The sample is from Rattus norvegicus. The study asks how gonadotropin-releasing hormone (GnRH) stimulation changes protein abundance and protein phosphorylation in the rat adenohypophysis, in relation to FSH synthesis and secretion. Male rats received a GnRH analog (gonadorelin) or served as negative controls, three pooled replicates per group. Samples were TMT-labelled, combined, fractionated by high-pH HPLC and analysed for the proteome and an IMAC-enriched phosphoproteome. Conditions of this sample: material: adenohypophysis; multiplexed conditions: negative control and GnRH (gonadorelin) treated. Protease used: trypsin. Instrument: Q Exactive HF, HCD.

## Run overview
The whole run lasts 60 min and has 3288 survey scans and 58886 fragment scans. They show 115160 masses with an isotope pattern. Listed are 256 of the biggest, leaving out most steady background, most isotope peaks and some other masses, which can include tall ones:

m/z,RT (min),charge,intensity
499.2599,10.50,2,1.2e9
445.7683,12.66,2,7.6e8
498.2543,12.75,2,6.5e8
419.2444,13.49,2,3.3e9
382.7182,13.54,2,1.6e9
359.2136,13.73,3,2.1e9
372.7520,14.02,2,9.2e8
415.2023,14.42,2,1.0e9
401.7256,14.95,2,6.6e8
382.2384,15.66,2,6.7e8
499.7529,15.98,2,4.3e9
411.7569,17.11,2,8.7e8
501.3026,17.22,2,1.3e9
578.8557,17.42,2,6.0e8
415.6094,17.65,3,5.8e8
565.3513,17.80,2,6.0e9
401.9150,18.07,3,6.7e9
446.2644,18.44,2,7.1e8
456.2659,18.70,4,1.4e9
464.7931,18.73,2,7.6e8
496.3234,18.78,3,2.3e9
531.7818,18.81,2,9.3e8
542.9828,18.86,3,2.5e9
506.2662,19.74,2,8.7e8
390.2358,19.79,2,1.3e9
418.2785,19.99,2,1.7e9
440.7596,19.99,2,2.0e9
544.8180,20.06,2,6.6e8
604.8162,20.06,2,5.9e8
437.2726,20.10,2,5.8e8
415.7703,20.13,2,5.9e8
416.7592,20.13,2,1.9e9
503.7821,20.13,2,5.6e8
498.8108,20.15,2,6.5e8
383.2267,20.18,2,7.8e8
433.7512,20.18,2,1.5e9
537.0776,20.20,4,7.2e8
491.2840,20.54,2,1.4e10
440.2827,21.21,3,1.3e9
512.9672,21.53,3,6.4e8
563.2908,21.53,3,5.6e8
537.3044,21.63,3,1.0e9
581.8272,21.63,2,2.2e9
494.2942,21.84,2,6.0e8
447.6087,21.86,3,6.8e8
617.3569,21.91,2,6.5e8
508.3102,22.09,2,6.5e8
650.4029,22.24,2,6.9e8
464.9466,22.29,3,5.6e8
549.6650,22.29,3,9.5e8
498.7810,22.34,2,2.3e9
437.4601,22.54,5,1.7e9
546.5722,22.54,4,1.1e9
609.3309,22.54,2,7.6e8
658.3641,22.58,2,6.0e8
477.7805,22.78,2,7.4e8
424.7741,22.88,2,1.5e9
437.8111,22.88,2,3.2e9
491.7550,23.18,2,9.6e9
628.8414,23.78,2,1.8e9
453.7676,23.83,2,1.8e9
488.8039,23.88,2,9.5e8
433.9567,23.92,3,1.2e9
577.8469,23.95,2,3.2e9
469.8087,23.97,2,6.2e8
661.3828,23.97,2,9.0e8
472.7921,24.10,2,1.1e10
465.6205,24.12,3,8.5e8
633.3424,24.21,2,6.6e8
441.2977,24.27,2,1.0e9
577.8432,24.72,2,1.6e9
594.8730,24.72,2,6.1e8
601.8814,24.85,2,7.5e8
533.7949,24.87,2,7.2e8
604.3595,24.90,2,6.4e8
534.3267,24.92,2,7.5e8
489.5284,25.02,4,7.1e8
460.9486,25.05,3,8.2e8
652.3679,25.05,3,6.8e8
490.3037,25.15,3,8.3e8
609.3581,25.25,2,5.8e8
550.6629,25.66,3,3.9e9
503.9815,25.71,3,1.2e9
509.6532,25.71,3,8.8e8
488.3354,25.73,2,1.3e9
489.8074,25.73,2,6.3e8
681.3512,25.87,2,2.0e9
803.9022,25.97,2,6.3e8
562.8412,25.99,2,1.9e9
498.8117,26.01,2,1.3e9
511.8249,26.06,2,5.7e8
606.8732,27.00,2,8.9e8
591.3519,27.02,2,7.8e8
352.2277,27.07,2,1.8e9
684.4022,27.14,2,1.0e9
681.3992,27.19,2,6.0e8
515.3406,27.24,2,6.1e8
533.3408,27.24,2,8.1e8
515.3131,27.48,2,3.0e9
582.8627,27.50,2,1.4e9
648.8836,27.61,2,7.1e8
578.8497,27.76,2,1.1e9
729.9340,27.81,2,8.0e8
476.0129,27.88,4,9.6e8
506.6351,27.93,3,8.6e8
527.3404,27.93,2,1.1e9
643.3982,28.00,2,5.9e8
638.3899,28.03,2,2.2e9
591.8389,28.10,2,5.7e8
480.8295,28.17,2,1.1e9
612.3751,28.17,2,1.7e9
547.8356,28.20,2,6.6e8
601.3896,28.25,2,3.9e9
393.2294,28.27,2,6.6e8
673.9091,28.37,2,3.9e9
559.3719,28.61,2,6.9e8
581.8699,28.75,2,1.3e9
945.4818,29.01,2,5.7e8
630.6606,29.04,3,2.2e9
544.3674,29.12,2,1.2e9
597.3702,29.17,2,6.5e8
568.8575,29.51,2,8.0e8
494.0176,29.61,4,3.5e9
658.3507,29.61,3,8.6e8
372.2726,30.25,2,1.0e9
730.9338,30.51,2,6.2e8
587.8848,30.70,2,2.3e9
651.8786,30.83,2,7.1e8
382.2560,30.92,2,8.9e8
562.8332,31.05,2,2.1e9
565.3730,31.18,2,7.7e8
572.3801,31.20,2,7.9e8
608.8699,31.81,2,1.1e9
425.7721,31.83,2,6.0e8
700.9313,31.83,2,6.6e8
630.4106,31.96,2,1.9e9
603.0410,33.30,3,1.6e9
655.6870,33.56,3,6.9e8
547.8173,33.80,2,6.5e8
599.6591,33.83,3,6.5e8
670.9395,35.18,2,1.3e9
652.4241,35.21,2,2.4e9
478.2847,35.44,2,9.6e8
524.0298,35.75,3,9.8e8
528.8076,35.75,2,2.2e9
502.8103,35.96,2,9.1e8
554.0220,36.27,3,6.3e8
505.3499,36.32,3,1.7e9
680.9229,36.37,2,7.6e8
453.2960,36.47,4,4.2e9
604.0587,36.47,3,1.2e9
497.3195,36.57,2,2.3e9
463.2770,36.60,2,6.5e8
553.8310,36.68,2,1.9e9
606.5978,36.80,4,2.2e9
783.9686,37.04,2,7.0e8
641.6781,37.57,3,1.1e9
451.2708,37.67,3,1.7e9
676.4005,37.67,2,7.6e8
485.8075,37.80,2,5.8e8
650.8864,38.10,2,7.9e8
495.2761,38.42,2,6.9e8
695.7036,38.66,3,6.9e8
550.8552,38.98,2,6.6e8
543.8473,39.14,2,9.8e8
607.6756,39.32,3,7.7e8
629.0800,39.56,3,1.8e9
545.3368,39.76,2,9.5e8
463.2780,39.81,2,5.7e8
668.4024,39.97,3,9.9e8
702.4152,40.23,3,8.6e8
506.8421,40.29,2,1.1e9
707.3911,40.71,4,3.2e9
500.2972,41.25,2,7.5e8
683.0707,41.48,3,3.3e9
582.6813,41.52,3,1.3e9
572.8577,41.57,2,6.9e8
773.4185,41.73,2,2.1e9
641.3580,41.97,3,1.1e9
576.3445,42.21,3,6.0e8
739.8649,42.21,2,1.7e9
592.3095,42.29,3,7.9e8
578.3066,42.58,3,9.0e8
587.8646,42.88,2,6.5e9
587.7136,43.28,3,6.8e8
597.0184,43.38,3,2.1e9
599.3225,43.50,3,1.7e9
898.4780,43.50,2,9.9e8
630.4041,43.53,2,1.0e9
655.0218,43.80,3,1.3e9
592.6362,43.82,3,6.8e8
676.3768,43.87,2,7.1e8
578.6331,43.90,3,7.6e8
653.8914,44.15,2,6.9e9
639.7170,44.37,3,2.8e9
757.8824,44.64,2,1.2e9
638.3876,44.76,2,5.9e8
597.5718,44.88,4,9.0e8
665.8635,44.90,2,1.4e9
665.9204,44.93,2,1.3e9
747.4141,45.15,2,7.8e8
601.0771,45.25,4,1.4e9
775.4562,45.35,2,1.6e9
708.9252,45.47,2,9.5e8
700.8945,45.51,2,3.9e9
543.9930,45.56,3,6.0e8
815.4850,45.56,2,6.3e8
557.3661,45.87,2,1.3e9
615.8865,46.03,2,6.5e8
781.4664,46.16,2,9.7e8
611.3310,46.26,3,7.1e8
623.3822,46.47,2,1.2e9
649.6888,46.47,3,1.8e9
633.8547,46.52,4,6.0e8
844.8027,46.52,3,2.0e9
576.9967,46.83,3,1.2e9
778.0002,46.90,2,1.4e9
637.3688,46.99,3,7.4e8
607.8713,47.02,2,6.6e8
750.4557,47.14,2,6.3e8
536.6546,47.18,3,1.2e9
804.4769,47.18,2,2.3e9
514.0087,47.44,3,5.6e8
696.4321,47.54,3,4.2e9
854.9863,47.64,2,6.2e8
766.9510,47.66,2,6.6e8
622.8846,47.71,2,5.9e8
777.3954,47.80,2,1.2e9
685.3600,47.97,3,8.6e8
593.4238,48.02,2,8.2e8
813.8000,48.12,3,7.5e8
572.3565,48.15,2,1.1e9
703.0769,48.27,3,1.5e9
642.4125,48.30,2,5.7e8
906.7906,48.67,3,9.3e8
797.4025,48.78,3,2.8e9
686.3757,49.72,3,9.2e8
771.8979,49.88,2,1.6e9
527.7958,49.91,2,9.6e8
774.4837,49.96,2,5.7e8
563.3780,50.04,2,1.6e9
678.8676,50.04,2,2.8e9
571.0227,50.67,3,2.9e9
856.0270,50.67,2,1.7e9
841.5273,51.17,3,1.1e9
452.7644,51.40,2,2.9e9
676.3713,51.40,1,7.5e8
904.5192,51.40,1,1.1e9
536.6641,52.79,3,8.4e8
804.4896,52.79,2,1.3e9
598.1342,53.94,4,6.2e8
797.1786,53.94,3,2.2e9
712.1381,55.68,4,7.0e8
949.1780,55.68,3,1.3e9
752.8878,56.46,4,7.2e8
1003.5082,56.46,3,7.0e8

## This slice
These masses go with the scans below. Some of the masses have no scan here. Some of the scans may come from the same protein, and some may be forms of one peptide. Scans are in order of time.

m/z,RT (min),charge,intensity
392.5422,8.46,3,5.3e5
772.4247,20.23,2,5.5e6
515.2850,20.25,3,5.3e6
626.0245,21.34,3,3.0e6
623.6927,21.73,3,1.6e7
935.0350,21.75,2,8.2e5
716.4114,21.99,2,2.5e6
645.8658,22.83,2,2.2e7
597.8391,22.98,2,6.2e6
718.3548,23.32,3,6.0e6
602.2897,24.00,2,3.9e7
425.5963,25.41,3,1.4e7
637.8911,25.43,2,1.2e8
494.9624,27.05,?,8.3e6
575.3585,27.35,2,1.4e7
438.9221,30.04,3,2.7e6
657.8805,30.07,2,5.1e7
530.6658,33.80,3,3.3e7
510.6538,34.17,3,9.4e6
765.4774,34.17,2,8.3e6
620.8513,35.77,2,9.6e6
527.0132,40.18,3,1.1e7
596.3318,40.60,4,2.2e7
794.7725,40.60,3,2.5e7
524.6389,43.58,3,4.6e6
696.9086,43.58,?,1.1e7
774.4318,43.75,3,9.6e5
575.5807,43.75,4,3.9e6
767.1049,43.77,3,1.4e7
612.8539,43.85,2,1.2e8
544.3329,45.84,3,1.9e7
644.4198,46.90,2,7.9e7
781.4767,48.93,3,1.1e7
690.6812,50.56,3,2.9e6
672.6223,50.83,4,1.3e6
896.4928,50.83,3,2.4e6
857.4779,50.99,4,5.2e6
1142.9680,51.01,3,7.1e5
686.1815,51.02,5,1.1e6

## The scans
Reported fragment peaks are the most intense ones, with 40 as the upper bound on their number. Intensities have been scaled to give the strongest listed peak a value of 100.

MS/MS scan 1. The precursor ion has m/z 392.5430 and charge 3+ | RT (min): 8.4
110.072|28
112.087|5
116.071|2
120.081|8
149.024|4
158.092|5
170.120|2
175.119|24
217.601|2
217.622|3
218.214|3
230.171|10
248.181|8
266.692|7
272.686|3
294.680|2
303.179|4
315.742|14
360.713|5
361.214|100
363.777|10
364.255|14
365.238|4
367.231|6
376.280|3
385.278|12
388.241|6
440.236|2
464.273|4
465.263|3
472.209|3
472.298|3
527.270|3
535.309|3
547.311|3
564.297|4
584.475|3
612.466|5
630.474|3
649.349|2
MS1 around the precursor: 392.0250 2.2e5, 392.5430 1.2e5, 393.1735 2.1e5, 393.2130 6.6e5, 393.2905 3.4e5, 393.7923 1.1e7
Fragment assignments: y1 +R 175.119 | y2 +Q 303.179 | y3 +H 440.236 | y4 +S 527.270 | b2 +[+229.1629]-SA 388.241 | b3 +F 535.309 | b4 +N 649.349 | y1-17 158.092 | immonium H 110.072 | immonium R-17 112.087 | immonium F 120.081 | whole tag 230.171
Best match: [+229.1629]-SAFNSHQR
Chance of being right: 0.99
From: RB-associated KRAB zinc finger (Rbak, F1M2Y6)

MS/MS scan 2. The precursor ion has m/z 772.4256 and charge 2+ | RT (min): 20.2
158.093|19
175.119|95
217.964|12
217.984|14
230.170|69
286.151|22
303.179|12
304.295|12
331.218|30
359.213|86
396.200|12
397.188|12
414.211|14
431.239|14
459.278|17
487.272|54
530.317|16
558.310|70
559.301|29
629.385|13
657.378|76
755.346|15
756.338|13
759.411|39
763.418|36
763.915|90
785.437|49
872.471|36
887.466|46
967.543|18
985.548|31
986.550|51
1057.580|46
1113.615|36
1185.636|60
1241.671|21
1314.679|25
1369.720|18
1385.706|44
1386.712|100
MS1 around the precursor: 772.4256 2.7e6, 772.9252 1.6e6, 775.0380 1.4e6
Fragment assignments: y1 +R 175.119 | y2 +Q 303.179 | y3 +Q 431.239 | y4 +Q 559.301 | y6 +SL 759.411 | y7 +Q 887.466 | y8 +V 986.550 | y9 +A 1057.580 | y10 +Q 1185.636 | b1 +[+229.1629]-E 359.213 | b2 +Q 487.272 | b3 +A 558.310 | b4 +V 657.378 | b5 +Q 785.437 | b6 +S 872.471 | b7 +L 985.548 | b8 +Q 1113.615 | b9 +Q 1241.671 | b10 +Q 1369.720 | y1-17 158.093 | y2-17 286.151 | y3-17 414.211 | b7-18 967.543 | a1 331.218 | a2 459.278 | a3 530.317 | a4 629.385 | precursor-18^2 763.418 | precursor-17^2 763.915 | whole tag 230.170
Best match: [+229.1629]-EQAVQSLQQQR
Chance of being right: 0.99
From: Early endosome antigen 1 (Eea1, A0A8I6AIN6)

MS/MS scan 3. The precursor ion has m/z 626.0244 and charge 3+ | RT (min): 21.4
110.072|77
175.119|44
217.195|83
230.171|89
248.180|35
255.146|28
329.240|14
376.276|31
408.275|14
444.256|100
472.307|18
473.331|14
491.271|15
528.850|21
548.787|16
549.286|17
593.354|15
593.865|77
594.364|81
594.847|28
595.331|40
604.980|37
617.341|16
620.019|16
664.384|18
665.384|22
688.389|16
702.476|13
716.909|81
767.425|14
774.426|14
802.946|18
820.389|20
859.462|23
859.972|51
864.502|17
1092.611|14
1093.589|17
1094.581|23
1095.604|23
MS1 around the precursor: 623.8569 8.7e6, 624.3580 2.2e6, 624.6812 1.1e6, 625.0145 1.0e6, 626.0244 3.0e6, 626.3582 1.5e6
Fragment assignments: y1 +R 175.119 | y4 +TAP 444.256 | y8 820.389 | y12^2 774.426 | b1 +[+229.1629]-V 329.240 | b3^2 +K[+229.1629]E 408.275 | b4^2 +Q 472.307 | b5^2 +L 528.850 | b9^2 716.909 | b10^2 +T 767.425 | b11^2 +A 802.946 | y2-17 255.146 | precursor-18^3 620.019 | whole tag 230.171
Best match: [+229.1629]-VK[+229.1629]EQLSSSDTAPR
Chance of being right: 0.99
From: Basic helix-loop-helix ARNT-like protein 1 (Bmal1, Q9EPW1)

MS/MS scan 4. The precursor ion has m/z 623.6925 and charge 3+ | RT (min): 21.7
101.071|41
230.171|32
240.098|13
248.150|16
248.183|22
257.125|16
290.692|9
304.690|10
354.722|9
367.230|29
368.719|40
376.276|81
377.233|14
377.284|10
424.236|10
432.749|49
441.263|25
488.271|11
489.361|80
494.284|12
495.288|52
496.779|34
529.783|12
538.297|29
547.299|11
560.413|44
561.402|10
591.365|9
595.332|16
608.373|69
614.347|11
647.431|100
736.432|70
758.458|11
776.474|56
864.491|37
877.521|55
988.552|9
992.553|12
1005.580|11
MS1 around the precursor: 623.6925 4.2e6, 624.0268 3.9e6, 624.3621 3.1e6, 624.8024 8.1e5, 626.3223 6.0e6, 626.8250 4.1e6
Fragment assignments: y1 +K[+229.1629] 376.276 | y2 +L 489.361 | y4 +SA 647.431 | y5 +E 776.474 | y6 +T 877.521 | y7 +Q 1005.580 | b1 +[+229.1629]-H 367.230 | b2 +Q 495.288 | b2^2 248.150 | b3 +L 608.373 | b3^2 304.690 | b4 +Q 736.432 | b4^2 368.719 | b5 +Q 864.491 | b5^2 432.749 | b6 +Q 992.553 | b6^2 496.779 | b7^2 +T 547.299 | y5-18 758.458 | y7-17 988.552 | y7-18^2 494.284 | b5-17^2 424.236 | b7-18^2 538.297 | internal-QQ 257.125 | immonium Q 101.071 | whole tag 230.171
Best match: [+229.1629]-HQLQQQTESALK[+229.1629]
Chance of being right: 0.99
From: Early endosome antigen 1 (Eea1, A0A8I6AIN6)

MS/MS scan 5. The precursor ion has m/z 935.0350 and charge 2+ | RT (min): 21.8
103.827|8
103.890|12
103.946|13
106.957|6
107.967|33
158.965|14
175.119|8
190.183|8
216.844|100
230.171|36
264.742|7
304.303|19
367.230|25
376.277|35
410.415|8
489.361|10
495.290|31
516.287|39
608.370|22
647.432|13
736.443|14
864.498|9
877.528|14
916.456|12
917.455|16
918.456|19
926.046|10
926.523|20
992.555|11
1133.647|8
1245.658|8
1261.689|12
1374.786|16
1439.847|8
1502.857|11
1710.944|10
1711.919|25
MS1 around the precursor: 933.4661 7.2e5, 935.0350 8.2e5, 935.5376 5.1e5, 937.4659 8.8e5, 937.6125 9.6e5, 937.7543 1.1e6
Same neutral mass as scan 4, at another charge and at about the same time. The peaks in common include scan 4's b3, b4, b5, b6, y1, y2, y4 and y6.
Fragment assignments: y1 +K[+229.1629] 376.277 | y2 +L 489.361 | y4 +SA 647.432 | y6 +TE 877.528 | y8 +QQ 1133.647 | y9 +Q 1261.689 | y10 +L 1374.786 | y11 +Q 1502.857 | b1 +[+229.1629]-H 367.230 | b2 +Q 495.290 | b3 +L 608.370 | b4 +Q 736.443 | b5 +Q 864.498 | b6 +Q 992.555 | precursor-18^2 926.046 | precursor-17^2 926.523 | whole tag 230.171
Best match: [+229.1629]-HQLQQQTESALK[+229.1629]
Chance of being right: 0.99
From: Early endosome antigen 1 (Eea1, A0A8I6AIN6)

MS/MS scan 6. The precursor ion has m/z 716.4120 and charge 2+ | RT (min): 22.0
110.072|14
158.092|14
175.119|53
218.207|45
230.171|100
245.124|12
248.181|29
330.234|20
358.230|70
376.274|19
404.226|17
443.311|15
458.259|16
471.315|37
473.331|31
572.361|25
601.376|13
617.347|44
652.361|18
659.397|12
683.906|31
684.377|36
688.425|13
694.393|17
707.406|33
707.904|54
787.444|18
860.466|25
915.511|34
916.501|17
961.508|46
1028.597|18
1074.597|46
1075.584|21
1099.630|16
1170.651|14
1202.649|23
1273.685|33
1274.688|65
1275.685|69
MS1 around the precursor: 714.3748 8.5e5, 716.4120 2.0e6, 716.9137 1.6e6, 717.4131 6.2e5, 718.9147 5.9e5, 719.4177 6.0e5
Fragment assignments: y1 +R 175.119 | y4 +AAS 404.226 | y8 860.466 | y9 +T 961.508 | y10 +L 1074.597 | b1 +[+229.1629]-Q 358.230 | b2 +L 471.315 | b3 +T 572.361 | b4 +S 659.397 | b5 +Q 787.444 | b6 +Q 915.511 | b7 +L 1028.597 | b8 +A 1099.630 | y1-17 158.092 | y2-17 245.124 | a1 330.234 | precursor-18^2 707.406 | precursor-17^2 707.904 | whole tag 230.171
Best match: [+229.1629]-QLTSQQLAASR
Chance of being right: 0.99
From: Neurobeachin-like 1 (Nbeal1, A0A8I6AQT8)

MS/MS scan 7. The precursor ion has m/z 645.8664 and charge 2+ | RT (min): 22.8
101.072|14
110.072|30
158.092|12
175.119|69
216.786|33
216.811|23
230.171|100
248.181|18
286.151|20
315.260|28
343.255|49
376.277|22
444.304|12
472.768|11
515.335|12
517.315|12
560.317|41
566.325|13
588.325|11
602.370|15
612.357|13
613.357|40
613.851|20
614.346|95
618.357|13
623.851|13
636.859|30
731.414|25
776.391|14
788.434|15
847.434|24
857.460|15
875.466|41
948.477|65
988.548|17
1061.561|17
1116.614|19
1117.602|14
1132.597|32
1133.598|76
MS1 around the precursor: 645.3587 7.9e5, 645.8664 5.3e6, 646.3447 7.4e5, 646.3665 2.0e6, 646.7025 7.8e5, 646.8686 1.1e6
Fragment assignments: y1 +R 175.119 | y5 560.317 | y7 +SE 776.391 | y8 +A 847.434 | y9 +T 948.477 | b1 +[+229.1629]-L 343.255 | b2 +T 444.304 | b3 +A 515.335 | b4 +S 602.370 | b5 +E 731.414 | b6 +G 788.434 | b7 +S 875.466 | b8 +L 988.548 | b9 +Q 1116.614 | y1-17 158.092 | y2-17 286.151 | b7-18 857.460 | a1 315.260 | precursor-18^2 636.859 | immonium Q 101.072 | whole tag 230.171
Best match: [+229.1629]-LTASEGSLQR
Chance of being right: 0.99
From: Early endosome antigen 1 (Eea1, A0A8I6AIN6)

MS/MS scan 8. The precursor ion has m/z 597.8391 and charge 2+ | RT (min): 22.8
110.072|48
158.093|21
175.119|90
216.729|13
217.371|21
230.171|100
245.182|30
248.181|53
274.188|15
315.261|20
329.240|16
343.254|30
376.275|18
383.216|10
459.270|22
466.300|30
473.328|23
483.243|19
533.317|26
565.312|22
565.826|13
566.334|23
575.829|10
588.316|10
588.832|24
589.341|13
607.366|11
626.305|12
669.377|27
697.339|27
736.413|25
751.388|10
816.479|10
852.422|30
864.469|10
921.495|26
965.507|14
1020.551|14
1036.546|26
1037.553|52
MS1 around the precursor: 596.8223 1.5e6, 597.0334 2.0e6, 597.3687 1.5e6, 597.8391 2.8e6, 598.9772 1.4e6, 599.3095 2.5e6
Fragment assignments: y1 +R 175.119 | y2 +V 274.188 | y4 +QG 459.270 | y5 +E 588.316 | y6 +Y 751.388 | y7 +T 852.422 | b1 +[+229.1629]-I 343.254 | b3 +TY 607.366 | b4 +E 736.413 | b5 +Q 864.469 | b6 +G 921.495 | b7 +V 1020.551 | y1-17 158.093 | a1 315.261 | precursor-18^2 588.832 | whole tag 230.171
Best match: [+229.1629]-ITYEQGVR
Chance of being right: 0.99
From: RNA-binding protein Nova-1 (Nova1, Q80WA4)

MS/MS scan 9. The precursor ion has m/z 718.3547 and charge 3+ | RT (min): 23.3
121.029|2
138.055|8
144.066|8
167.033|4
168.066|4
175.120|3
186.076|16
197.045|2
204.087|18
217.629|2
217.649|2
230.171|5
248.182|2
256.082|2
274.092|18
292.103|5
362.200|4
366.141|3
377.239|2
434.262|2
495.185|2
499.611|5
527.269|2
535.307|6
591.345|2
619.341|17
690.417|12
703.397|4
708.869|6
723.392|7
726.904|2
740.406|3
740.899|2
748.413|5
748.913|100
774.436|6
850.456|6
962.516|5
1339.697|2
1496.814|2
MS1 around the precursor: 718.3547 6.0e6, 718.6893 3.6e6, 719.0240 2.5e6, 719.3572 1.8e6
Fragment assignments: y1 +R 175.120 | y4 +HTN 527.269 | y6 +PV 723.392 | y6^2 362.200 | y9 +PAA 962.516 | b2 +[+229.1629]-GF 434.262 | b3 +T 535.307 | b5 +PA 703.397 | b6 +A 774.436 | oxonium HexNAc fragment 138.055 | oxonium HexNAc fragment 144.066 | oxonium HexNAc-2H2O 168.066 | oxonium HexNAc-H2O 186.076 | oxonium HexNAc 204.087 | oxonium NeuAc-H2O 274.092 | oxonium NeuAc 292.103 | oxonium HexHexNAc 366.141 | Y0^3 499.611 | Y0^2 748.913 | Y1^2 850.456 | Y0 1496.814 | whole tag 230.171
Best match: [+229.1629]-GFTPAAPVHTNR with O-linked sugar of composition HexNAc1Hex1NeuAc1 (+656.228 Da); the site is not settled
Chance of being right: 0.90
From: Putative divalent cation/proton antiporter TMEM165 (Tmem165, Q4V899)

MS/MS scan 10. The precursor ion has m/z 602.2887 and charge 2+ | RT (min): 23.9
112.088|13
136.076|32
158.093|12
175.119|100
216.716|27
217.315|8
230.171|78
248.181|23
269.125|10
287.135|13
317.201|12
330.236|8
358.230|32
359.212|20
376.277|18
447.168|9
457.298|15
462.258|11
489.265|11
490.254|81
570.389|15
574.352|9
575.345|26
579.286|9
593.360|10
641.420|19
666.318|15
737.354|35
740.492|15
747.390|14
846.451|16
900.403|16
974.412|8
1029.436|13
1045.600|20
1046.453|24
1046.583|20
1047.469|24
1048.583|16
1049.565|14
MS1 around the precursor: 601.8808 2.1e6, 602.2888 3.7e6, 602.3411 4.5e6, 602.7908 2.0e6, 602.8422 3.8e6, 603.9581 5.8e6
Fragment assignments: y1 +R 175.119 | b1 +[+229.1629]-S 317.201 | b3 +MM 579.286 | b4 +S 666.318 | b5 +A 737.354 | y1-17 158.093 | y2-17 287.135 | immonium R-17 112.088 | immonium Y 136.076 | whole tag 230.171
Best match: [+229.1629]-SMMSAYER
Chance of being right: 0.99
From: Protein SON (Son, F1MAQ7)

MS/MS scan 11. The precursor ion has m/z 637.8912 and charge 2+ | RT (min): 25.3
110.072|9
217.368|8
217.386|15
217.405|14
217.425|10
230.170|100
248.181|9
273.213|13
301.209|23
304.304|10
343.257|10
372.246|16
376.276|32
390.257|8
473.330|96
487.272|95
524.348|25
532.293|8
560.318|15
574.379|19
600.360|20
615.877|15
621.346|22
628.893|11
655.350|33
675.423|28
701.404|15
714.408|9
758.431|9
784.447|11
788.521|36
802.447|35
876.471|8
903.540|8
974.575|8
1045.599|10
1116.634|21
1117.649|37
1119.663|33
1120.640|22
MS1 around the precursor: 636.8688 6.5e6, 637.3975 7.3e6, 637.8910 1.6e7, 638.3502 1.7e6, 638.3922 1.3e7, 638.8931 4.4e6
Fragment assignments: y1 +K[+229.1629] 376.276 | y2 +P 473.330 | y3 +T 574.379 | y4 +T 675.423 | y5 +I 788.521 | y6 +D 903.540 | y7 +A 974.575 | b1 +[+229.1629]-A 301.209 | b2 +A 372.246 | b3 +D 487.272 | b4 +I 600.360 | b5 +T 701.404 | b6 +T 802.447 | b6-18 784.447 | a1 273.213 | precursor-18^2 628.893 | whole tag 230.170
Best match: [+229.1629]-AADITTPK[+229.1629]
Chance of being right: 0.99
From: PC4 and SFRS1-interacting protein (Psip1, F7FJ14)

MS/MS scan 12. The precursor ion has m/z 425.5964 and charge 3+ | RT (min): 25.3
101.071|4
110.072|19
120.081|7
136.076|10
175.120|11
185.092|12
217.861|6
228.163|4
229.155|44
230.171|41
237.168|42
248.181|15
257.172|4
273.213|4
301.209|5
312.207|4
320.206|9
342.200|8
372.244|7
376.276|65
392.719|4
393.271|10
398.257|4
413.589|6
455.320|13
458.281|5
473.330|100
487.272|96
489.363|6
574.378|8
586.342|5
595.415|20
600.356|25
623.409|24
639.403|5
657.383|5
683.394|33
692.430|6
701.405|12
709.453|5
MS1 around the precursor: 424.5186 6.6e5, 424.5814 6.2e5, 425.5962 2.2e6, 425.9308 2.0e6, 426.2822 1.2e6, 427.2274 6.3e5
The same neutral mass as scan 11, in a different charge state and at about the same time. The peaks in common include that scan's b1, b2, b3, b4, b5, y1, y2 and y3.
Fragment assignments: y1 +K[+229.1629] 376.276 | y2 +P 473.330 | y2^2 237.168 | y3 +T 574.378 | b1 +[+229.1629]-A 301.209 | b2 +A 372.244 | b3 +D 487.272 | b4 +I 600.356 | b5 +T 701.405 | y2-18 455.320 | b5-18 683.394 | a1 273.213 | whole tag 230.171
Best match: [+229.1629]-AADITTPK[+229.1629]
Chance of being right: 0.99
From: PC4 and SFRS1-interacting protein (Psip1, F7FJ14)

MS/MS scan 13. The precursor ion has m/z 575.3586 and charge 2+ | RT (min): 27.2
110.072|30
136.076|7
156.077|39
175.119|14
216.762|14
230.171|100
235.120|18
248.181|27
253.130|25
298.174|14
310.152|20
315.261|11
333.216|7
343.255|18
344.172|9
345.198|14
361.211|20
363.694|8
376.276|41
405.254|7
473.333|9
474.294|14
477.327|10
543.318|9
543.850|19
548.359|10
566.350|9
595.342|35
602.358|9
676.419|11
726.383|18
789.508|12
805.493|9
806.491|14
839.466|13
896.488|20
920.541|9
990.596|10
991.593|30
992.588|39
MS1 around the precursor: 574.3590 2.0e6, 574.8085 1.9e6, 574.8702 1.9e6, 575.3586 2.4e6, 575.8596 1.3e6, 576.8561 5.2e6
Fragment assignments: nothing assigned
Best match: unidentified

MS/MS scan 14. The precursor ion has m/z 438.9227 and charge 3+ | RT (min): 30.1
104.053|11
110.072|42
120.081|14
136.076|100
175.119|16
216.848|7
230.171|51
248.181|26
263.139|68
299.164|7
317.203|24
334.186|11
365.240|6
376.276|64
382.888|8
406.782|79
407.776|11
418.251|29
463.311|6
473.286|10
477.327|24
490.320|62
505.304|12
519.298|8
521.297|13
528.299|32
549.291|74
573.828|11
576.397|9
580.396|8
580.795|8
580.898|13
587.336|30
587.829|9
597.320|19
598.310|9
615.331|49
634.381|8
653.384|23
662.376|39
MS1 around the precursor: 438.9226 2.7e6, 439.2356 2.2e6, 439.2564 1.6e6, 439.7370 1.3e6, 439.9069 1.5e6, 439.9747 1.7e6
Fragment assignments: y1 +K[+229.1629] 376.276 | y2 +N 490.320 | y3 +Y 653.384 | b1 +[+229.1629]-S 317.203 | b2 +T 418.251 | b3 +M 549.291 | b4 +L 662.376 | a3 521.297 | a4 634.381 | immonium M 104.053 | immonium Y 136.076 | whole tag 230.171
Best match: [+229.1629]-STMLYNK[+229.1629]
Chance of being right: 0.99
From: PC4 and SFRS1-interacting protein (Psip1, F7FJ14)

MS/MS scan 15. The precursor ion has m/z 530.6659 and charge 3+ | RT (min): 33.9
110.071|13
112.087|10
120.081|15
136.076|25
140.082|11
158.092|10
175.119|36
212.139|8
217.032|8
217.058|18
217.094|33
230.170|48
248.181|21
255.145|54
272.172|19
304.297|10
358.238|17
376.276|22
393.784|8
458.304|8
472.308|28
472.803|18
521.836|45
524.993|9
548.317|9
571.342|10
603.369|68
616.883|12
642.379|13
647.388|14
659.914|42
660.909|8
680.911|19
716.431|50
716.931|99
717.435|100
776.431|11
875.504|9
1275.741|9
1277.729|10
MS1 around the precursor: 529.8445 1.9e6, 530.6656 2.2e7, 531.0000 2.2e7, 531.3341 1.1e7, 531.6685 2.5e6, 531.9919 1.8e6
Fragment assignments: y1 +R 175.119 | y2 +P 272.172 | y4 +YL 548.317 | y5 +V 647.388 | y6 +E 776.431 | y7 +V 875.504 | y8^2 +K[+229.1629] 616.883 | b4^2 472.308 | b5^2 +V 521.836 | b6^2 +Y 603.369 | b7^2 +L 659.914 | y1-17 158.092 | y2-17 255.145 | precursor-17^3 524.993 | immonium R-17 112.087 | immonium Y 136.076 | whole tag 230.170
Best match: [+229.1629]-QK[+229.1629]VEVYLPR
Chance of being right: 0.99
From: Neuroserpin (Serpini1, Q9JLD2)

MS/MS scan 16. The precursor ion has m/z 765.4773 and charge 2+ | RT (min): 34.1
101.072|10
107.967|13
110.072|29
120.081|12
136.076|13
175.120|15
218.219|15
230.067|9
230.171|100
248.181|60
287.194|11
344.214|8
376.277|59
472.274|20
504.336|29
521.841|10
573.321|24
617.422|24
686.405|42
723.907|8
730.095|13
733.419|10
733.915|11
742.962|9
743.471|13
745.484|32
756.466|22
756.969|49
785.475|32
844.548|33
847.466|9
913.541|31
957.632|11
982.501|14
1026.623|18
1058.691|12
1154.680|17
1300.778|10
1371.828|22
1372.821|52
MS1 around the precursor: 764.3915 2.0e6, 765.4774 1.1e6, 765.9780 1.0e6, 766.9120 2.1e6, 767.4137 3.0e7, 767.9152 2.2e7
Fragment assignments: y1 +K[+229.1629] 376.277 | y2 +Q 504.336 | y3 +L 617.422 | y4 +Q 745.484 | y5 +V 844.548 | y6 +I 957.632 | y7 +T 1058.691 | b1 +[+229.1629]-G 287.194 | b2 +G 344.214 | b3 +Q 472.274 | b4 +T 573.321 | b5 +I 686.405 | b6 +V 785.475 | b7 +Q 913.541 | b8 +L 1026.623 | b9 +Q 1154.680 | precursor-18^2 756.466 | precursor-17^2 756.969 | immonium Q 101.072 | whole tag 230.171
Best match: [+229.1629]-GGQTIVQLQK[+229.1629]
Chance of being right: 0.99
From: RNA-binding protein Nova-1 (Nova1, Q80WA4)

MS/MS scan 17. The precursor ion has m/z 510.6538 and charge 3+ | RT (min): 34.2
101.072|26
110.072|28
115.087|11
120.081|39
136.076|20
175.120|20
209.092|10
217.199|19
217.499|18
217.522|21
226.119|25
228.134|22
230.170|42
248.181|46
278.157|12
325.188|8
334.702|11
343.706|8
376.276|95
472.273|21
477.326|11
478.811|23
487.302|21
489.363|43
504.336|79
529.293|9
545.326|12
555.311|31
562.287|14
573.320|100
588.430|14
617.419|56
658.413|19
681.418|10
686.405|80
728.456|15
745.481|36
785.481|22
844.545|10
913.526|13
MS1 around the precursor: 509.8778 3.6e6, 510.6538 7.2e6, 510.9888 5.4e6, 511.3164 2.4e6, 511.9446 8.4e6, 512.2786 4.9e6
The same neutral mass as scan 16, in a different charge state and at about the same time. The peaks in common include that scan's b5, b6, b7, y1, y2, y3, y4 and y5.
Fragment assignments: y1 +K[+229.1629] 376.276 | y2 +Q 504.336 | y3 +L 617.419 | y4 +Q 745.481 | y5 +V 844.545 | b3 +[+229.1629]-GGQ 472.273 | b4 +T 573.320 | b5 +I 686.405 | b6 +V 785.481 | b7 +Q 913.526 | y2-17 487.302 | y4-17 728.456 | b4-18 555.311 | a4 545.326 | a5 658.413 | internal-VQ 228.134 | immonium Q 101.072 | whole tag 230.170
Best match: [+229.1629]-GGQTIVQLQK[+229.1629]
Chance of being right: 0.99
From: RNA-binding protein Nova-1 (Nova1, Q80WA4)

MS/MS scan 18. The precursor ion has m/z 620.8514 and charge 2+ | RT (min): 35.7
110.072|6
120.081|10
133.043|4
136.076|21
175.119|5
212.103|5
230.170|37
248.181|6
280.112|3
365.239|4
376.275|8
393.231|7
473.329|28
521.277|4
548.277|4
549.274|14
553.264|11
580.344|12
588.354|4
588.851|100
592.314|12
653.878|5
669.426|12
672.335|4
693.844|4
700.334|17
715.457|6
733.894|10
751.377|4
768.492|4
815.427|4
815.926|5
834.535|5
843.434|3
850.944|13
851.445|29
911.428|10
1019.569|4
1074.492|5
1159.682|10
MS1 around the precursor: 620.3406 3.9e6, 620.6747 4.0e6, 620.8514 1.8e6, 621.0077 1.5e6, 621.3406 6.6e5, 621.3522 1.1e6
Fragment assignments: y1 +R 175.119 | b5 715.457 | precursor-64^2 588.851 | immonium F 120.081 | whole tag 230.170
Best match: [+229.1629]-TGTILFM[+15.9949]GR
Chance of being right: 0.90
From: Neuroserpin (Serpini1, Q9JLD2)
Likely co-fragmented peptide: [+229.1629]-YC[+57.0215]FPNYVGRPK[+229.1629], 3+, precursor 620.34. Ions: y1 376.275 | y2 473.329 | b2 553.264 | b3 700.334 | b5 911.428 | b6 1074.492 | y8 1159.682

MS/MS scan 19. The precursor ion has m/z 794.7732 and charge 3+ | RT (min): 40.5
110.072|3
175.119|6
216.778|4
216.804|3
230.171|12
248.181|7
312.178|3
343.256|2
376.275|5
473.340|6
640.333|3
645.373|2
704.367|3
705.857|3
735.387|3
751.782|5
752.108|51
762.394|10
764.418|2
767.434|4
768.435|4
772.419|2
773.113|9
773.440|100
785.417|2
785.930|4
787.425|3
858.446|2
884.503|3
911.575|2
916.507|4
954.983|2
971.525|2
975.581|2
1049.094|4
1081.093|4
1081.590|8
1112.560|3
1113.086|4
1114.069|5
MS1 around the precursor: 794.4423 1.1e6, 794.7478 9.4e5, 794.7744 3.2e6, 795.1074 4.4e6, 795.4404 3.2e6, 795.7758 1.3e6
Fragment assignments: y1 +K[+229.1629] 376.275 | y6 975.581 | b5 645.373 | b12^2 704.367 | y6-64 911.575 | precursor-64^3 773.440 | whole tag 230.171
Best match: [+229.1629]-SGTGIAAM[+15.9949]SVMRPELIM[+15.9949]K[+229.1629]
Chance of being right: 0.30
Competing matches: [+229.1629]-SGTGIAAMSVM[+15.9949]RPELIM[+15.9949]K[+229.1629] [0.30]
The doubt is over which residue is modified.
From: V-type proton ATPase 16 kDa proteolipid subunit c (Atp6v0c, P63081), if the peptide is right

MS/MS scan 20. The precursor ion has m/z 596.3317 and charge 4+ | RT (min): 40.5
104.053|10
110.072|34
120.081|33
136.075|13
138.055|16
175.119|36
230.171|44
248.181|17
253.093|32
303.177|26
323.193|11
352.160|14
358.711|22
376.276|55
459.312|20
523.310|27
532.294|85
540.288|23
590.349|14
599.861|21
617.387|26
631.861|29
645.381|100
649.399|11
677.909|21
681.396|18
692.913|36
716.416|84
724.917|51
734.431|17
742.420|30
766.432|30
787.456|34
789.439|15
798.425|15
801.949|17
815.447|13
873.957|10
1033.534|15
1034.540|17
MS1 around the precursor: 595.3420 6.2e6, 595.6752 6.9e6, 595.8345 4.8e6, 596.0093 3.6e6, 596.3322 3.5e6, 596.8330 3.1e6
Fragment assignments: y1 +K[+229.1629] 376.276 | y2 +M[+15.9949] 523.310 | y8^2 631.861 | y9^2 +V 681.396 | y10^2 +S 724.917 | y11^2 +M[+15.9949] 798.425 | b4 532.294 | b5 +I 645.381 | b6 +A 716.416 | b7 +A 787.456 | b15^2 873.957 | y2-64 459.312 | y8-64^2 599.861 | y9-64^2 649.399 | y10-64^2 692.913 | y11-64^2 766.432 | y11-18^2 789.439 | a5 617.387 | immonium M 104.053 | whole tag 230.171
Best match: [+229.1629]-SGTGIAAM[+15.9949]SVMRPELIM[+15.9949]K[+229.1629]
Chance of being right: 0.98
From: V-type proton ATPase 16 kDa proteolipid subunit c (Atp6v0c, P63081)

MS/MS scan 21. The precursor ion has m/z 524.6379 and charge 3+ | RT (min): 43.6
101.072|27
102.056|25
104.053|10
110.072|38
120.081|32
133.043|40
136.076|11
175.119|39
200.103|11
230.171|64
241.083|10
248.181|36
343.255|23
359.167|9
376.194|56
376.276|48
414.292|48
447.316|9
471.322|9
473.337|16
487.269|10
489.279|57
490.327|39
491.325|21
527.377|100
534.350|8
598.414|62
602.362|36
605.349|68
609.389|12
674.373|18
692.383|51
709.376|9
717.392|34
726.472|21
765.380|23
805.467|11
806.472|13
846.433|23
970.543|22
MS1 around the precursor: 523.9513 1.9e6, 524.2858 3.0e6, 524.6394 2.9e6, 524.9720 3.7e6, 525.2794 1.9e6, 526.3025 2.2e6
Fragment assignments: y1 +R 175.119 | y3 +SN 376.194 | y4 +I 489.279 | y5 +L 602.362 | y6 +D 717.392 | y7 +E 846.433 | b1 +[+229.1629]-L 343.255 | b2 +A 414.292 | b3 +L 527.377 | b4 +A 598.414 | b5 +Q 726.472 | b7 +ED 970.543 | y3-17 359.167 | internal-AQ 200.103 | immonium Q 101.072 | immonium E 102.056 | whole tag 230.171
Best match: [+229.1629]-LALAQEDLISNR
Chance of being right: 0.99
From: Early endosome antigen 1 (Eea1, A0A8I6AIN6)

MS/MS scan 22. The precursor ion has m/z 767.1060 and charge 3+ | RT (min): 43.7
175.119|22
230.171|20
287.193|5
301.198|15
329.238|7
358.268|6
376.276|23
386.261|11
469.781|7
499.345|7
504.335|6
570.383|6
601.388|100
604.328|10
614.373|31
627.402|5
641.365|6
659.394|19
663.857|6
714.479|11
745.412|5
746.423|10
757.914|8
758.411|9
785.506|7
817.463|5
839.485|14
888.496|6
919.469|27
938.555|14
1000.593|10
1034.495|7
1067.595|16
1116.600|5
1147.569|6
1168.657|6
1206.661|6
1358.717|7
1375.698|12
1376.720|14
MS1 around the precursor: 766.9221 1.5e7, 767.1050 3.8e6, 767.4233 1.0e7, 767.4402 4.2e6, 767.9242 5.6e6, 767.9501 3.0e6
Fragment assignments: y1 +K[+229.1629] 376.276 | y2 +Q 504.335 | y3 +P 601.388 | y3^2 301.198 | y4 +I 714.479 | y5 +A 785.506 | b3 +[+229.1629]-LLN 570.383 | b4 +G 627.402 | b6 +PD 839.485 | b7 +V 938.555 | b8 +E 1067.595 | y1-18 358.268 | whole tag 230.171
Best match: [+229.1629]-LLNGPDVETGTSTAIPQK[+229.1629]
Chance of being right: 0.99
From: Putative divalent cation/proton antiporter TMEM165 (Tmem165, Q4V899)
Likely co-fragmented peptide: [+229.1629]-GVIDMGNSLIER, 2+, precursor 766.92. Ions: y1 175.119 | b2 386.261 | b3 499.345 | b4 614.373 | b5 745.412 | y8 919.469 | y9 1034.495 | b9 1116.600 | b11 1358.717

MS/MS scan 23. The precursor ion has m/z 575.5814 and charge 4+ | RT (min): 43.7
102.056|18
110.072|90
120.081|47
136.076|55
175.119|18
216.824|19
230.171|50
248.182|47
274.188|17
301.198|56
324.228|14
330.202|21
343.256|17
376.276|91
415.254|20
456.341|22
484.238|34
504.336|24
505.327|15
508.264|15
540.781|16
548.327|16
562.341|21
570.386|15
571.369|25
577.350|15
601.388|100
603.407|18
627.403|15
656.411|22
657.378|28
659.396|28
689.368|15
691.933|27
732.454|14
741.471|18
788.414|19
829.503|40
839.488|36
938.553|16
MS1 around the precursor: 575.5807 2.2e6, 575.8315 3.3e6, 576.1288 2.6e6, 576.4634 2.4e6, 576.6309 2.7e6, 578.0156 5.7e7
The same neutral mass as scan 22, in a different charge state and at about the same time. The peaks in common include scan 22's b3, b4, b6, b7, y1, y2, y3 and y3^2.
Fragment assignments: y1 +K[+229.1629] 376.276 | y2 +Q 504.336 | y3 +P 601.388 | y3^2 301.198 | b1 +[+229.1629]-L 343.256 | b2 +L 456.341 | b3 +N 570.386 | b4 +G 627.403 | b6 +PD 839.488 | b7 +V 938.553 | immonium E 102.056 | whole tag 230.171
Best match: [+229.1629]-LLNGPDVETGTSTAIPQK[+229.1629]
Chance of being right: 0.99
From: Putative divalent cation/proton antiporter TMEM165 (Tmem165, Q4V899)

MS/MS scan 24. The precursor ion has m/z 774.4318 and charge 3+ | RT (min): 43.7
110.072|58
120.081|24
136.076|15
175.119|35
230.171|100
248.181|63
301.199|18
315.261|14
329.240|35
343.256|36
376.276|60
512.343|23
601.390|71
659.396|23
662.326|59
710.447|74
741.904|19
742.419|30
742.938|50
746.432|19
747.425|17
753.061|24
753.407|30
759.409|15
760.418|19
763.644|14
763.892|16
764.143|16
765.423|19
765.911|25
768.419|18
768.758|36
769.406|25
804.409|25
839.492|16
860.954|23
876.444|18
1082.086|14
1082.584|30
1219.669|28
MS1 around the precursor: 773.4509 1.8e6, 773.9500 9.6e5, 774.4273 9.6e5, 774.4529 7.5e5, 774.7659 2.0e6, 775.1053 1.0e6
Fragment assignments: y1 +K[+229.1629] 376.276 | y3 +PQ 601.390 | y3^2 301.199 | y12^2 741.904 | y15^2 +GPD 876.444 | b1 +[+229.1629]-L 343.256 | b6 839.492 | a1 315.261 | precursor-18^3 768.419 | precursor-17^3 768.758 | whole tag 230.171
Best match: [+229.1629]-LLNGPDVETGTSTAIPQK[+229.1629] + a sodium ion in place of a proton (+21.982 Da) (site open)
Chance of being right: 0.40
From: Putative divalent cation/proton antiporter TMEM165 (Tmem165, Q4V899), if the peptide is right

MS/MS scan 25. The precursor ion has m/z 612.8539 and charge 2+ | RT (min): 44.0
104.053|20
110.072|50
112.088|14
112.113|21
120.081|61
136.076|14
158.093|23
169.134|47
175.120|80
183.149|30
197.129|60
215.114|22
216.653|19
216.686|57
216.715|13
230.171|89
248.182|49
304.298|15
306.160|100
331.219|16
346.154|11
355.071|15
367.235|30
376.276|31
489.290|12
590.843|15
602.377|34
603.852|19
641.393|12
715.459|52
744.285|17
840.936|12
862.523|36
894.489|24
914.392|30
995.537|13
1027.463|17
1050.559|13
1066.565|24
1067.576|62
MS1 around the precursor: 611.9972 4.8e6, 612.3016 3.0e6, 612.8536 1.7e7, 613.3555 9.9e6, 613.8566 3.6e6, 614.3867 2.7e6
Fragment assignments: y1 +R 175.120 | y8 894.489 | b1 +[+229.1629]-T 331.219 | b3 +GT 489.290 | b4 +I 602.377 | b5 +L 715.459 | b6 +F 862.523 | y1-17 158.093 | y2-17 215.114 | y3-17 346.154 | precursor-18^2 603.852 | immonium M 104.053 | immonium R-17 112.088 | immonium F 120.081 | whole tag 230.171
Best match: [+229.1629]-TGTILFMGR
Chance of being right: 0.99
From: Neuroserpin (Serpini1, Q9JLD2)

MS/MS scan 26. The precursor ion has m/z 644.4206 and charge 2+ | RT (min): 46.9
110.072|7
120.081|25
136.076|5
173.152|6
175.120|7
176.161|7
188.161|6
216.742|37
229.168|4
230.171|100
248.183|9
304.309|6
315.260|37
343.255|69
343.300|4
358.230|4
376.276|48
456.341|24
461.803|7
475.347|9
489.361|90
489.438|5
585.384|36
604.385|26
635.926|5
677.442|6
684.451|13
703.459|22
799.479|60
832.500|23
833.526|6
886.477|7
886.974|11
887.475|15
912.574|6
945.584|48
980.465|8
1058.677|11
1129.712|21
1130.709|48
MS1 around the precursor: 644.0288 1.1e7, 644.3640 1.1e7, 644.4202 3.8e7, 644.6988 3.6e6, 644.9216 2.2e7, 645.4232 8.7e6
Fragment assignments: y1 +K[+229.1629] 376.276 | y2 +L 489.361 | y3 +D 604.385 | y4 +V 703.459 | y5 +E 832.500 | y6 +L 945.584 | b1 +[+229.1629]-I 343.255 | b2 +L 456.341 | b3 +E 585.384 | b4 +V 684.451 | b5 +D 799.479 | a1 315.260 | whole tag 230.171
Best match: [+229.1629]-ILEVDLK[+229.1629]
Chance of being right: 0.99
From: Serine and arginine rich splicing factor 4 (Srsf4, G3V798)

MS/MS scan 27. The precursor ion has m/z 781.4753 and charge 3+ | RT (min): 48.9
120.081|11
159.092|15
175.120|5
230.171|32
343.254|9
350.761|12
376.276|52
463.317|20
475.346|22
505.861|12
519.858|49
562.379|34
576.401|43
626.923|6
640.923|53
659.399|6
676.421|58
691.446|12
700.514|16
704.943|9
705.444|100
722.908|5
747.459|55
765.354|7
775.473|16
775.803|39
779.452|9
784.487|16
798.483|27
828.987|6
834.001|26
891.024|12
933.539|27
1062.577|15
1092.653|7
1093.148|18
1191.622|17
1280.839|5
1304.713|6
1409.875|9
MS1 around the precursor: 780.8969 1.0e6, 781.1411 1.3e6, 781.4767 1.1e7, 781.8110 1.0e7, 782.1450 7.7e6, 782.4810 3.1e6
Fragment assignments: y1 +K[+229.1629] 376.276 | y2 +V 475.346 | y3 +S 562.379 | y4 +N 676.421 | y5 +A 747.459 | y6 +W 933.539 | y7 +E 1062.577 | y8 +E 1191.622 | y9 +I 1304.713 | b1 +[+229.1629]-L 343.254 | b2 +K[+229.1629] 700.514 | b2^2 350.761 | b4^2 +PQ 463.317 | b5^2 +L 519.858 | b6^2 +I 576.401 | b7 +E 1280.839 | b7^2 640.923 | b8 +E 1409.875 | b8^2 705.444 | b9^2 +W 798.483 | b10^2 +A 834.001 | b11^2 +N 891.024 | y4-17 659.399 | precursor-18^3 775.473 | precursor-17^3 775.803 | immonium W 159.092 | whole tag 230.171
Best match: [+229.1629]-LK[+229.1629]PQLIEEWANSVK[+229.1629]
Chance of being right: 0.99
From: Neuroserpin (Serpini1, Q9JLD2)

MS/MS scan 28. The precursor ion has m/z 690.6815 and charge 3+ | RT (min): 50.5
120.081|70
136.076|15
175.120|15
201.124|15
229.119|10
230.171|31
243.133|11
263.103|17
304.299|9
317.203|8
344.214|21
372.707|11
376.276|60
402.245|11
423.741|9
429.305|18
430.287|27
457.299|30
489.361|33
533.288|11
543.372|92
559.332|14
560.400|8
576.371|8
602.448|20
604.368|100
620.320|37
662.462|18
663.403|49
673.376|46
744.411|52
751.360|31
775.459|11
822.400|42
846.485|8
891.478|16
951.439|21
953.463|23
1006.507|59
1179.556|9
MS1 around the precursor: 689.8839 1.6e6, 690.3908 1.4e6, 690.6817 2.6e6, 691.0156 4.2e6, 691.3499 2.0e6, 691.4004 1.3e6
Fragment assignments: y1 +R 175.120 | y3 +LN 402.245 | y4 +M 533.288 | y5 +S 620.320 | y6 +M 751.360 | y7 +A 822.400 | y8 +E 951.439 | y10 +DL 1179.556 | b2 +[+229.1629]-LS 430.287 | b3 +E 559.332 | b4 +N 673.376 | b5 +A 744.411 | b6 +F 891.478 | b7 +D 1006.507 | internal-DL-28 201.124 | internal-DL 229.119 | internal-LE 243.133 | internal-FD 263.103 | immonium F 120.081 | whole tag 230.171
Best match: [+229.1629]-LSENAFDLEAMSMLNR
Chance of being right: 0.99
From: Protein SON (Son, F1MAQ7)

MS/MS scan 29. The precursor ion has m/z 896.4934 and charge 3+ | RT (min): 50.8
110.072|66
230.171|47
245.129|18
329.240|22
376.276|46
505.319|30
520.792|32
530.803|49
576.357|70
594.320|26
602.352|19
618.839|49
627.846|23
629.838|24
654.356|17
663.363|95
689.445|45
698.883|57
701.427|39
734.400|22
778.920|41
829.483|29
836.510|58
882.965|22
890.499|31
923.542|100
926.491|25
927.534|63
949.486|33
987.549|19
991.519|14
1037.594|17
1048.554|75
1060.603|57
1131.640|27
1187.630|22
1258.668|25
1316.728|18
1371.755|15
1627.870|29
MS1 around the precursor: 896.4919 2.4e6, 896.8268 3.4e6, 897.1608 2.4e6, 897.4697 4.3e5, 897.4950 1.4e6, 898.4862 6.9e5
Fragment assignments: y1 +K[+229.1629] 376.276 | y2 +E 505.319 | y3 +A 576.357 | y4 +I 689.445 | y5 +F 836.510 | y6 +S 923.542 | y7 +H 1060.603 | y7^2 530.803 | y8 +A 1131.640 | y10 +NA 1316.728 | b1 +[+229.1629]-V 329.240 | b3 +C[+57.0215]L 602.352 | b4 +V 701.427 | b5 +Q 829.483 | b7 +GT 987.549 | b9 +AE 1187.630 | b10 +A 1258.668 | b11 +L 1371.755 | b14 +NAA 1627.870 | b15^2 +H 882.965 | b16^2 +S 926.491 | precursor-18^3 890.499 | immonium H 110.072 | whole tag 230.171
Best match: [+229.1629]-VC[+57.0215]LVQGTAEALNAAHSFIAEK[+229.1629]
Chance of being right: 0.99
From: a variant or close relative of RNA-binding protein Nova-1 (Nova1, Q80WA4)

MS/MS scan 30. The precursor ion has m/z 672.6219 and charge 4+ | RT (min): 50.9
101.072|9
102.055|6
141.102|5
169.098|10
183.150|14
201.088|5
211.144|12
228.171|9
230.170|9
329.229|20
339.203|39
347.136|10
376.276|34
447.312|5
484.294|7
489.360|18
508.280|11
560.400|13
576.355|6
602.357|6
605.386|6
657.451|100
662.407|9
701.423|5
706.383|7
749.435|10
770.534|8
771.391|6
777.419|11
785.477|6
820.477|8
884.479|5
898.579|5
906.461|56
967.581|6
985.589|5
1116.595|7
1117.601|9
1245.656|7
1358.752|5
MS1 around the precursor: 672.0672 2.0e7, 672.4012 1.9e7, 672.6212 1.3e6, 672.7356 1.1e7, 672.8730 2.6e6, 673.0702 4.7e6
The same neutral mass as scan 29, at another charge and at about the same time. Recurring here: scan 29's b3, b4, y1 and y3.
Fragment assignments: y1 +K[+229.1629] 376.276 | y3 +AE 576.355 | b3 +[+229.1629]-VC[+57.0215]L 602.357 | b4 +V 701.423 | immonium Q 101.072 | immonium E 102.055 | whole tag 230.170
Best match: [+229.1629]-VC[+57.0215]LVQGTAEALNAAHSFIAEK[+229.1629]
Chance of being right: 0.60
From: a variant or close relative of RNA-binding protein Nova-1 (Nova1, Q80WA4), if the peptide is right
Likely co-fragmented peptide: [+229.1629]-NLASLGLSLVASGGTAK[+229.1629], 3+, precursor 673.08. Ions: y2 447.312 | y4 605.386 | y5 662.407 | y6 749.435 | b6 785.477 | y7 820.477 | b8 985.589

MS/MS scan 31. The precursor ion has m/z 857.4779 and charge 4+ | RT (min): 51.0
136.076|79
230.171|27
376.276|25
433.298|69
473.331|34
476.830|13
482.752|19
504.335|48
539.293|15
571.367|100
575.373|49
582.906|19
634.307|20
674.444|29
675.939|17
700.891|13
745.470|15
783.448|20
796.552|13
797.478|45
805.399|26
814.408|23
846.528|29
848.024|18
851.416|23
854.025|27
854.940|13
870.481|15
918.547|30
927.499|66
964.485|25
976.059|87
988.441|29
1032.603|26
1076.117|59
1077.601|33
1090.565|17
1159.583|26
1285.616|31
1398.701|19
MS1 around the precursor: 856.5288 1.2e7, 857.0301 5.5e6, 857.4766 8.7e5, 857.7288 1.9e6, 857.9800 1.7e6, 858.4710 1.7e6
Fragment assignments: y1 +K[+229.1629] 376.276 | y2 +P 473.331 | y5 +PLL 796.552 | y6^2 +R 476.830 | y8^2 +LV 582.906 | y10^2 +AD 675.939 | y12^2 +NE 797.478 | y13^2 +I 854.025 | y14^2 +E 918.547 | y15^2 +D 976.059 | y16^2 +I 1032.603 | y17^2 +S 1076.117 | b3 +[+229.1629]-EIV 571.367 | b5 +PD 783.448 | b6 +S 870.481 | b7 +G 927.499 | b8 +Y 1090.565 | b9-18 1159.583 | immonium Y 136.076 | whole tag 230.171
Best match: [+229.1629]-EIVPDSGYSVSIDEINEADLVRPLLPK[+229.1629]
Chance of being right: 0.99
From: Protein SON (Son, F1MAQ7)

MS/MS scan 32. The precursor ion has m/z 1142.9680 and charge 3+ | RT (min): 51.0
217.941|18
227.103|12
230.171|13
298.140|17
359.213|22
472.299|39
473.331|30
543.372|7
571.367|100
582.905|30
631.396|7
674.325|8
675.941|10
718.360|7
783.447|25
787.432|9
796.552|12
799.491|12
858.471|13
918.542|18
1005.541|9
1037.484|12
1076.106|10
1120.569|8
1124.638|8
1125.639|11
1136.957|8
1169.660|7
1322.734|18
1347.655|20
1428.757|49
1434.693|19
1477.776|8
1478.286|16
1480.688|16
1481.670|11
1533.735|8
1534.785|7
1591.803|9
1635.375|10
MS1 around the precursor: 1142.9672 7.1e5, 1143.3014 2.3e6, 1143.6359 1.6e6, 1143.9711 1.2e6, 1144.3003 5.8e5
Same neutral mass as scan 31, at another charge and at about the same time. Recurring here: that scan's b3, b5, y2, y5, y8^2, y10^2, y14^2 and y17^2.
Fragment assignments: y2 +PK[+229.1629] 473.331 | y5 +PLL 796.552 | y8^2 +LVR 582.905 | y10^2 +AD 675.941 | y14^2 918.542 | y17^2 +SID 1076.106 | y18^2 +V 1125.639 | y22^2 1322.734 | y24^2 +PD 1428.757 | y25^2 +V 1478.286 | b1 +[+229.1629]-E 359.213 | b2 +I 472.299 | b3 +V 571.367 | b5 +PD 783.447 | b13 1591.803 | b25^2 1477.776 | a3 543.372 | precursor-18^3 1136.957 | whole tag 230.171
Best match: [+229.1629]-EIVPDSGYSVSIDEINEADLVRPLLPK[+229.1629]
Chance of being right: 0.90
From: Protein SON (Son, F1MAQ7)

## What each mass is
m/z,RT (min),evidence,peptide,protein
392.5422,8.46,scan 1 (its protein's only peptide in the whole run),[+229.1629]-SAFNSHQR,Rbak (rests on one peptide)
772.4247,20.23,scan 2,[+229.1629]-EQAVQSLQQQR,Eea1
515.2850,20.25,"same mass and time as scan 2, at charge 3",[+229.1629]-EQAVQSLQQQR,Eea1
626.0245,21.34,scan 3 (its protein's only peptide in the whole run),[+229.1629]-VK[+229.1629]EQLSSSDTAPR,Bmal1 (rests on one peptide)
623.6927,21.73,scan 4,[+229.1629]-HQLQQQTESALK[+229.1629],Eea1
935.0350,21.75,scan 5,[+229.1629]-HQLQQQTESALK[+229.1629],Eea1
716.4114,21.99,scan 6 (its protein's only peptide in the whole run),[+229.1629]-QLTSQQLAASR,Nbeal1 (rests on one peptide)
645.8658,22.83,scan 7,[+229.1629]-LTASEGSLQR,Eea1
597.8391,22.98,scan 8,[+229.1629]-ITYEQGVR,Nova1
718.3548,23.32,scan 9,[+229.1629]-GFTPAAPVHTNR with O-linked sugar of composition HexNAc1Hex1NeuAc1 (+656.228 Da) (unlocalised),Tmem165
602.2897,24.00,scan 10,[+229.1629]-SMMSAYER,Son
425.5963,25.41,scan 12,[+229.1629]-AADITTPK[+229.1629],Psip1
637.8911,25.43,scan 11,[+229.1629]-AADITTPK[+229.1629],Psip1
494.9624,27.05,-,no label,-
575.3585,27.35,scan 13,no label,-
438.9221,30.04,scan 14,[+229.1629]-STMLYNK[+229.1629],Psip1
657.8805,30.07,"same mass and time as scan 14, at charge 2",[+229.1629]-STMLYNK[+229.1629],Psip1
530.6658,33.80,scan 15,[+229.1629]-QK[+229.1629]VEVYLPR,Serpini1
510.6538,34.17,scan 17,[+229.1629]-GGQTIVQLQK[+229.1629],Nova1
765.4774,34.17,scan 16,[+229.1629]-GGQTIVQLQK[+229.1629],Nova1
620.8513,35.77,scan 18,[+229.1629]-TGTILFM[+15.9949]GR,Serpini1
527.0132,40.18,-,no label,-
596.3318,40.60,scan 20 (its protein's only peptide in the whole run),[+229.1629]-SGTGIAAM[+15.9949]SVMRPELIM[+15.9949]K[+229.1629],Atp6v0c (rests on one peptide)
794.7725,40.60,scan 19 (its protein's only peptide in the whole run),[+229.1629]-SGTGIAAM[+15.9949]SVMRPELIM[+15.9949]K[+229.1629] (only a guess),"Atp6v0c, if the peptide is right (rests on one peptide)"
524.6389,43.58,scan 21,[+229.1629]-LALAQEDLISNR,Eea1
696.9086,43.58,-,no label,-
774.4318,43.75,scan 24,[+229.1629]-LLNGPDVETGTSTAIPQK[+229.1629] with a sodium ion in place of a proton (+21.982 Da) (unlocalised) (only a guess),"Tmem165, if the peptide is right"
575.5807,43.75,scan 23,[+229.1629]-LLNGPDVETGTSTAIPQK[+229.1629],Tmem165
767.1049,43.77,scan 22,[+229.1629]-LLNGPDVETGTSTAIPQK[+229.1629],Tmem165
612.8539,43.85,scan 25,[+229.1629]-TGTILFMGR,Serpini1
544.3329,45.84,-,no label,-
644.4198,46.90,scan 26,[+229.1629]-ILEVDLK[+229.1629],Srsf4
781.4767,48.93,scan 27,[+229.1629]-LK[+229.1629]PQLIEEWANSVK[+229.1629],Serpini1
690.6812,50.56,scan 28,[+229.1629]-LSENAFDLEAMSMLNR,Son
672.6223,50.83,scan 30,[+229.1629]-VC[+57.0215]LVQGTAEALNAAHSFIAEK[+229.1629] (uncertain),"a variant or close relative of Nova1, if the peptide is right"
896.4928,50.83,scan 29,[+229.1629]-VC[+57.0215]LVQGTAEALNAAHSFIAEK[+229.1629],a variant or close relative of Nova1
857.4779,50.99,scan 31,[+229.1629]-EIVPDSGYSVSIDEINEADLVRPLLPK[+229.1629],Son
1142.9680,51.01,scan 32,[+229.1629]-EIVPDSGYSVSIDEINEADLVRPLLPK[+229.1629],Son
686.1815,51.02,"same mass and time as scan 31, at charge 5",[+229.1629]-EIVPDSGYSVSIDEINEADLVRPLLPK[+229.1629],Son

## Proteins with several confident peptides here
- Scans 2, 4, 5, 7 and 21: 4 peptides of Early endosome antigen 1 (Eea1, A0A8I6AIN6). These scans cover residues 500-509, 894-904, 1046-1057 and 1203-1214 of its 1558 residues.
- Scans 8, 16, 17 and 29: 3 peptides of RNA-binding protein Nova-1 (Nova1, Q80WA4) or of its close relatives. Scan 30 may belong here too.
- Scans 9, 22 and 23: 2 peptides of Putative divalent cation/proton antiporter TMEM165 (Tmem165, Q4V899). These scans cover residues 71-82 and 209-226 of its 323 residues. Scan 24 may belong here too.
- Scans 10, 28, 31 and 32: 3 peptides of Protein SON (Son, F1MAQ7). These scans cover residues 1030-1037, 1734-1760 and 2257-2272 of its 2446 residues.
- Scans 11, 12 and 14: 2 peptides of PC4 and SFRS1-interacting protein (Psip1, F7FJ14). These scans cover residues 136-143 and 415-421 of its 529 residues.
- Scans 15, 18, 25 and 27: 3 peptides of Neuroserpin (Serpini1, Q9JLD2). These scans cover residues 271-284, 286-294 and 385-393 of its 410 residues.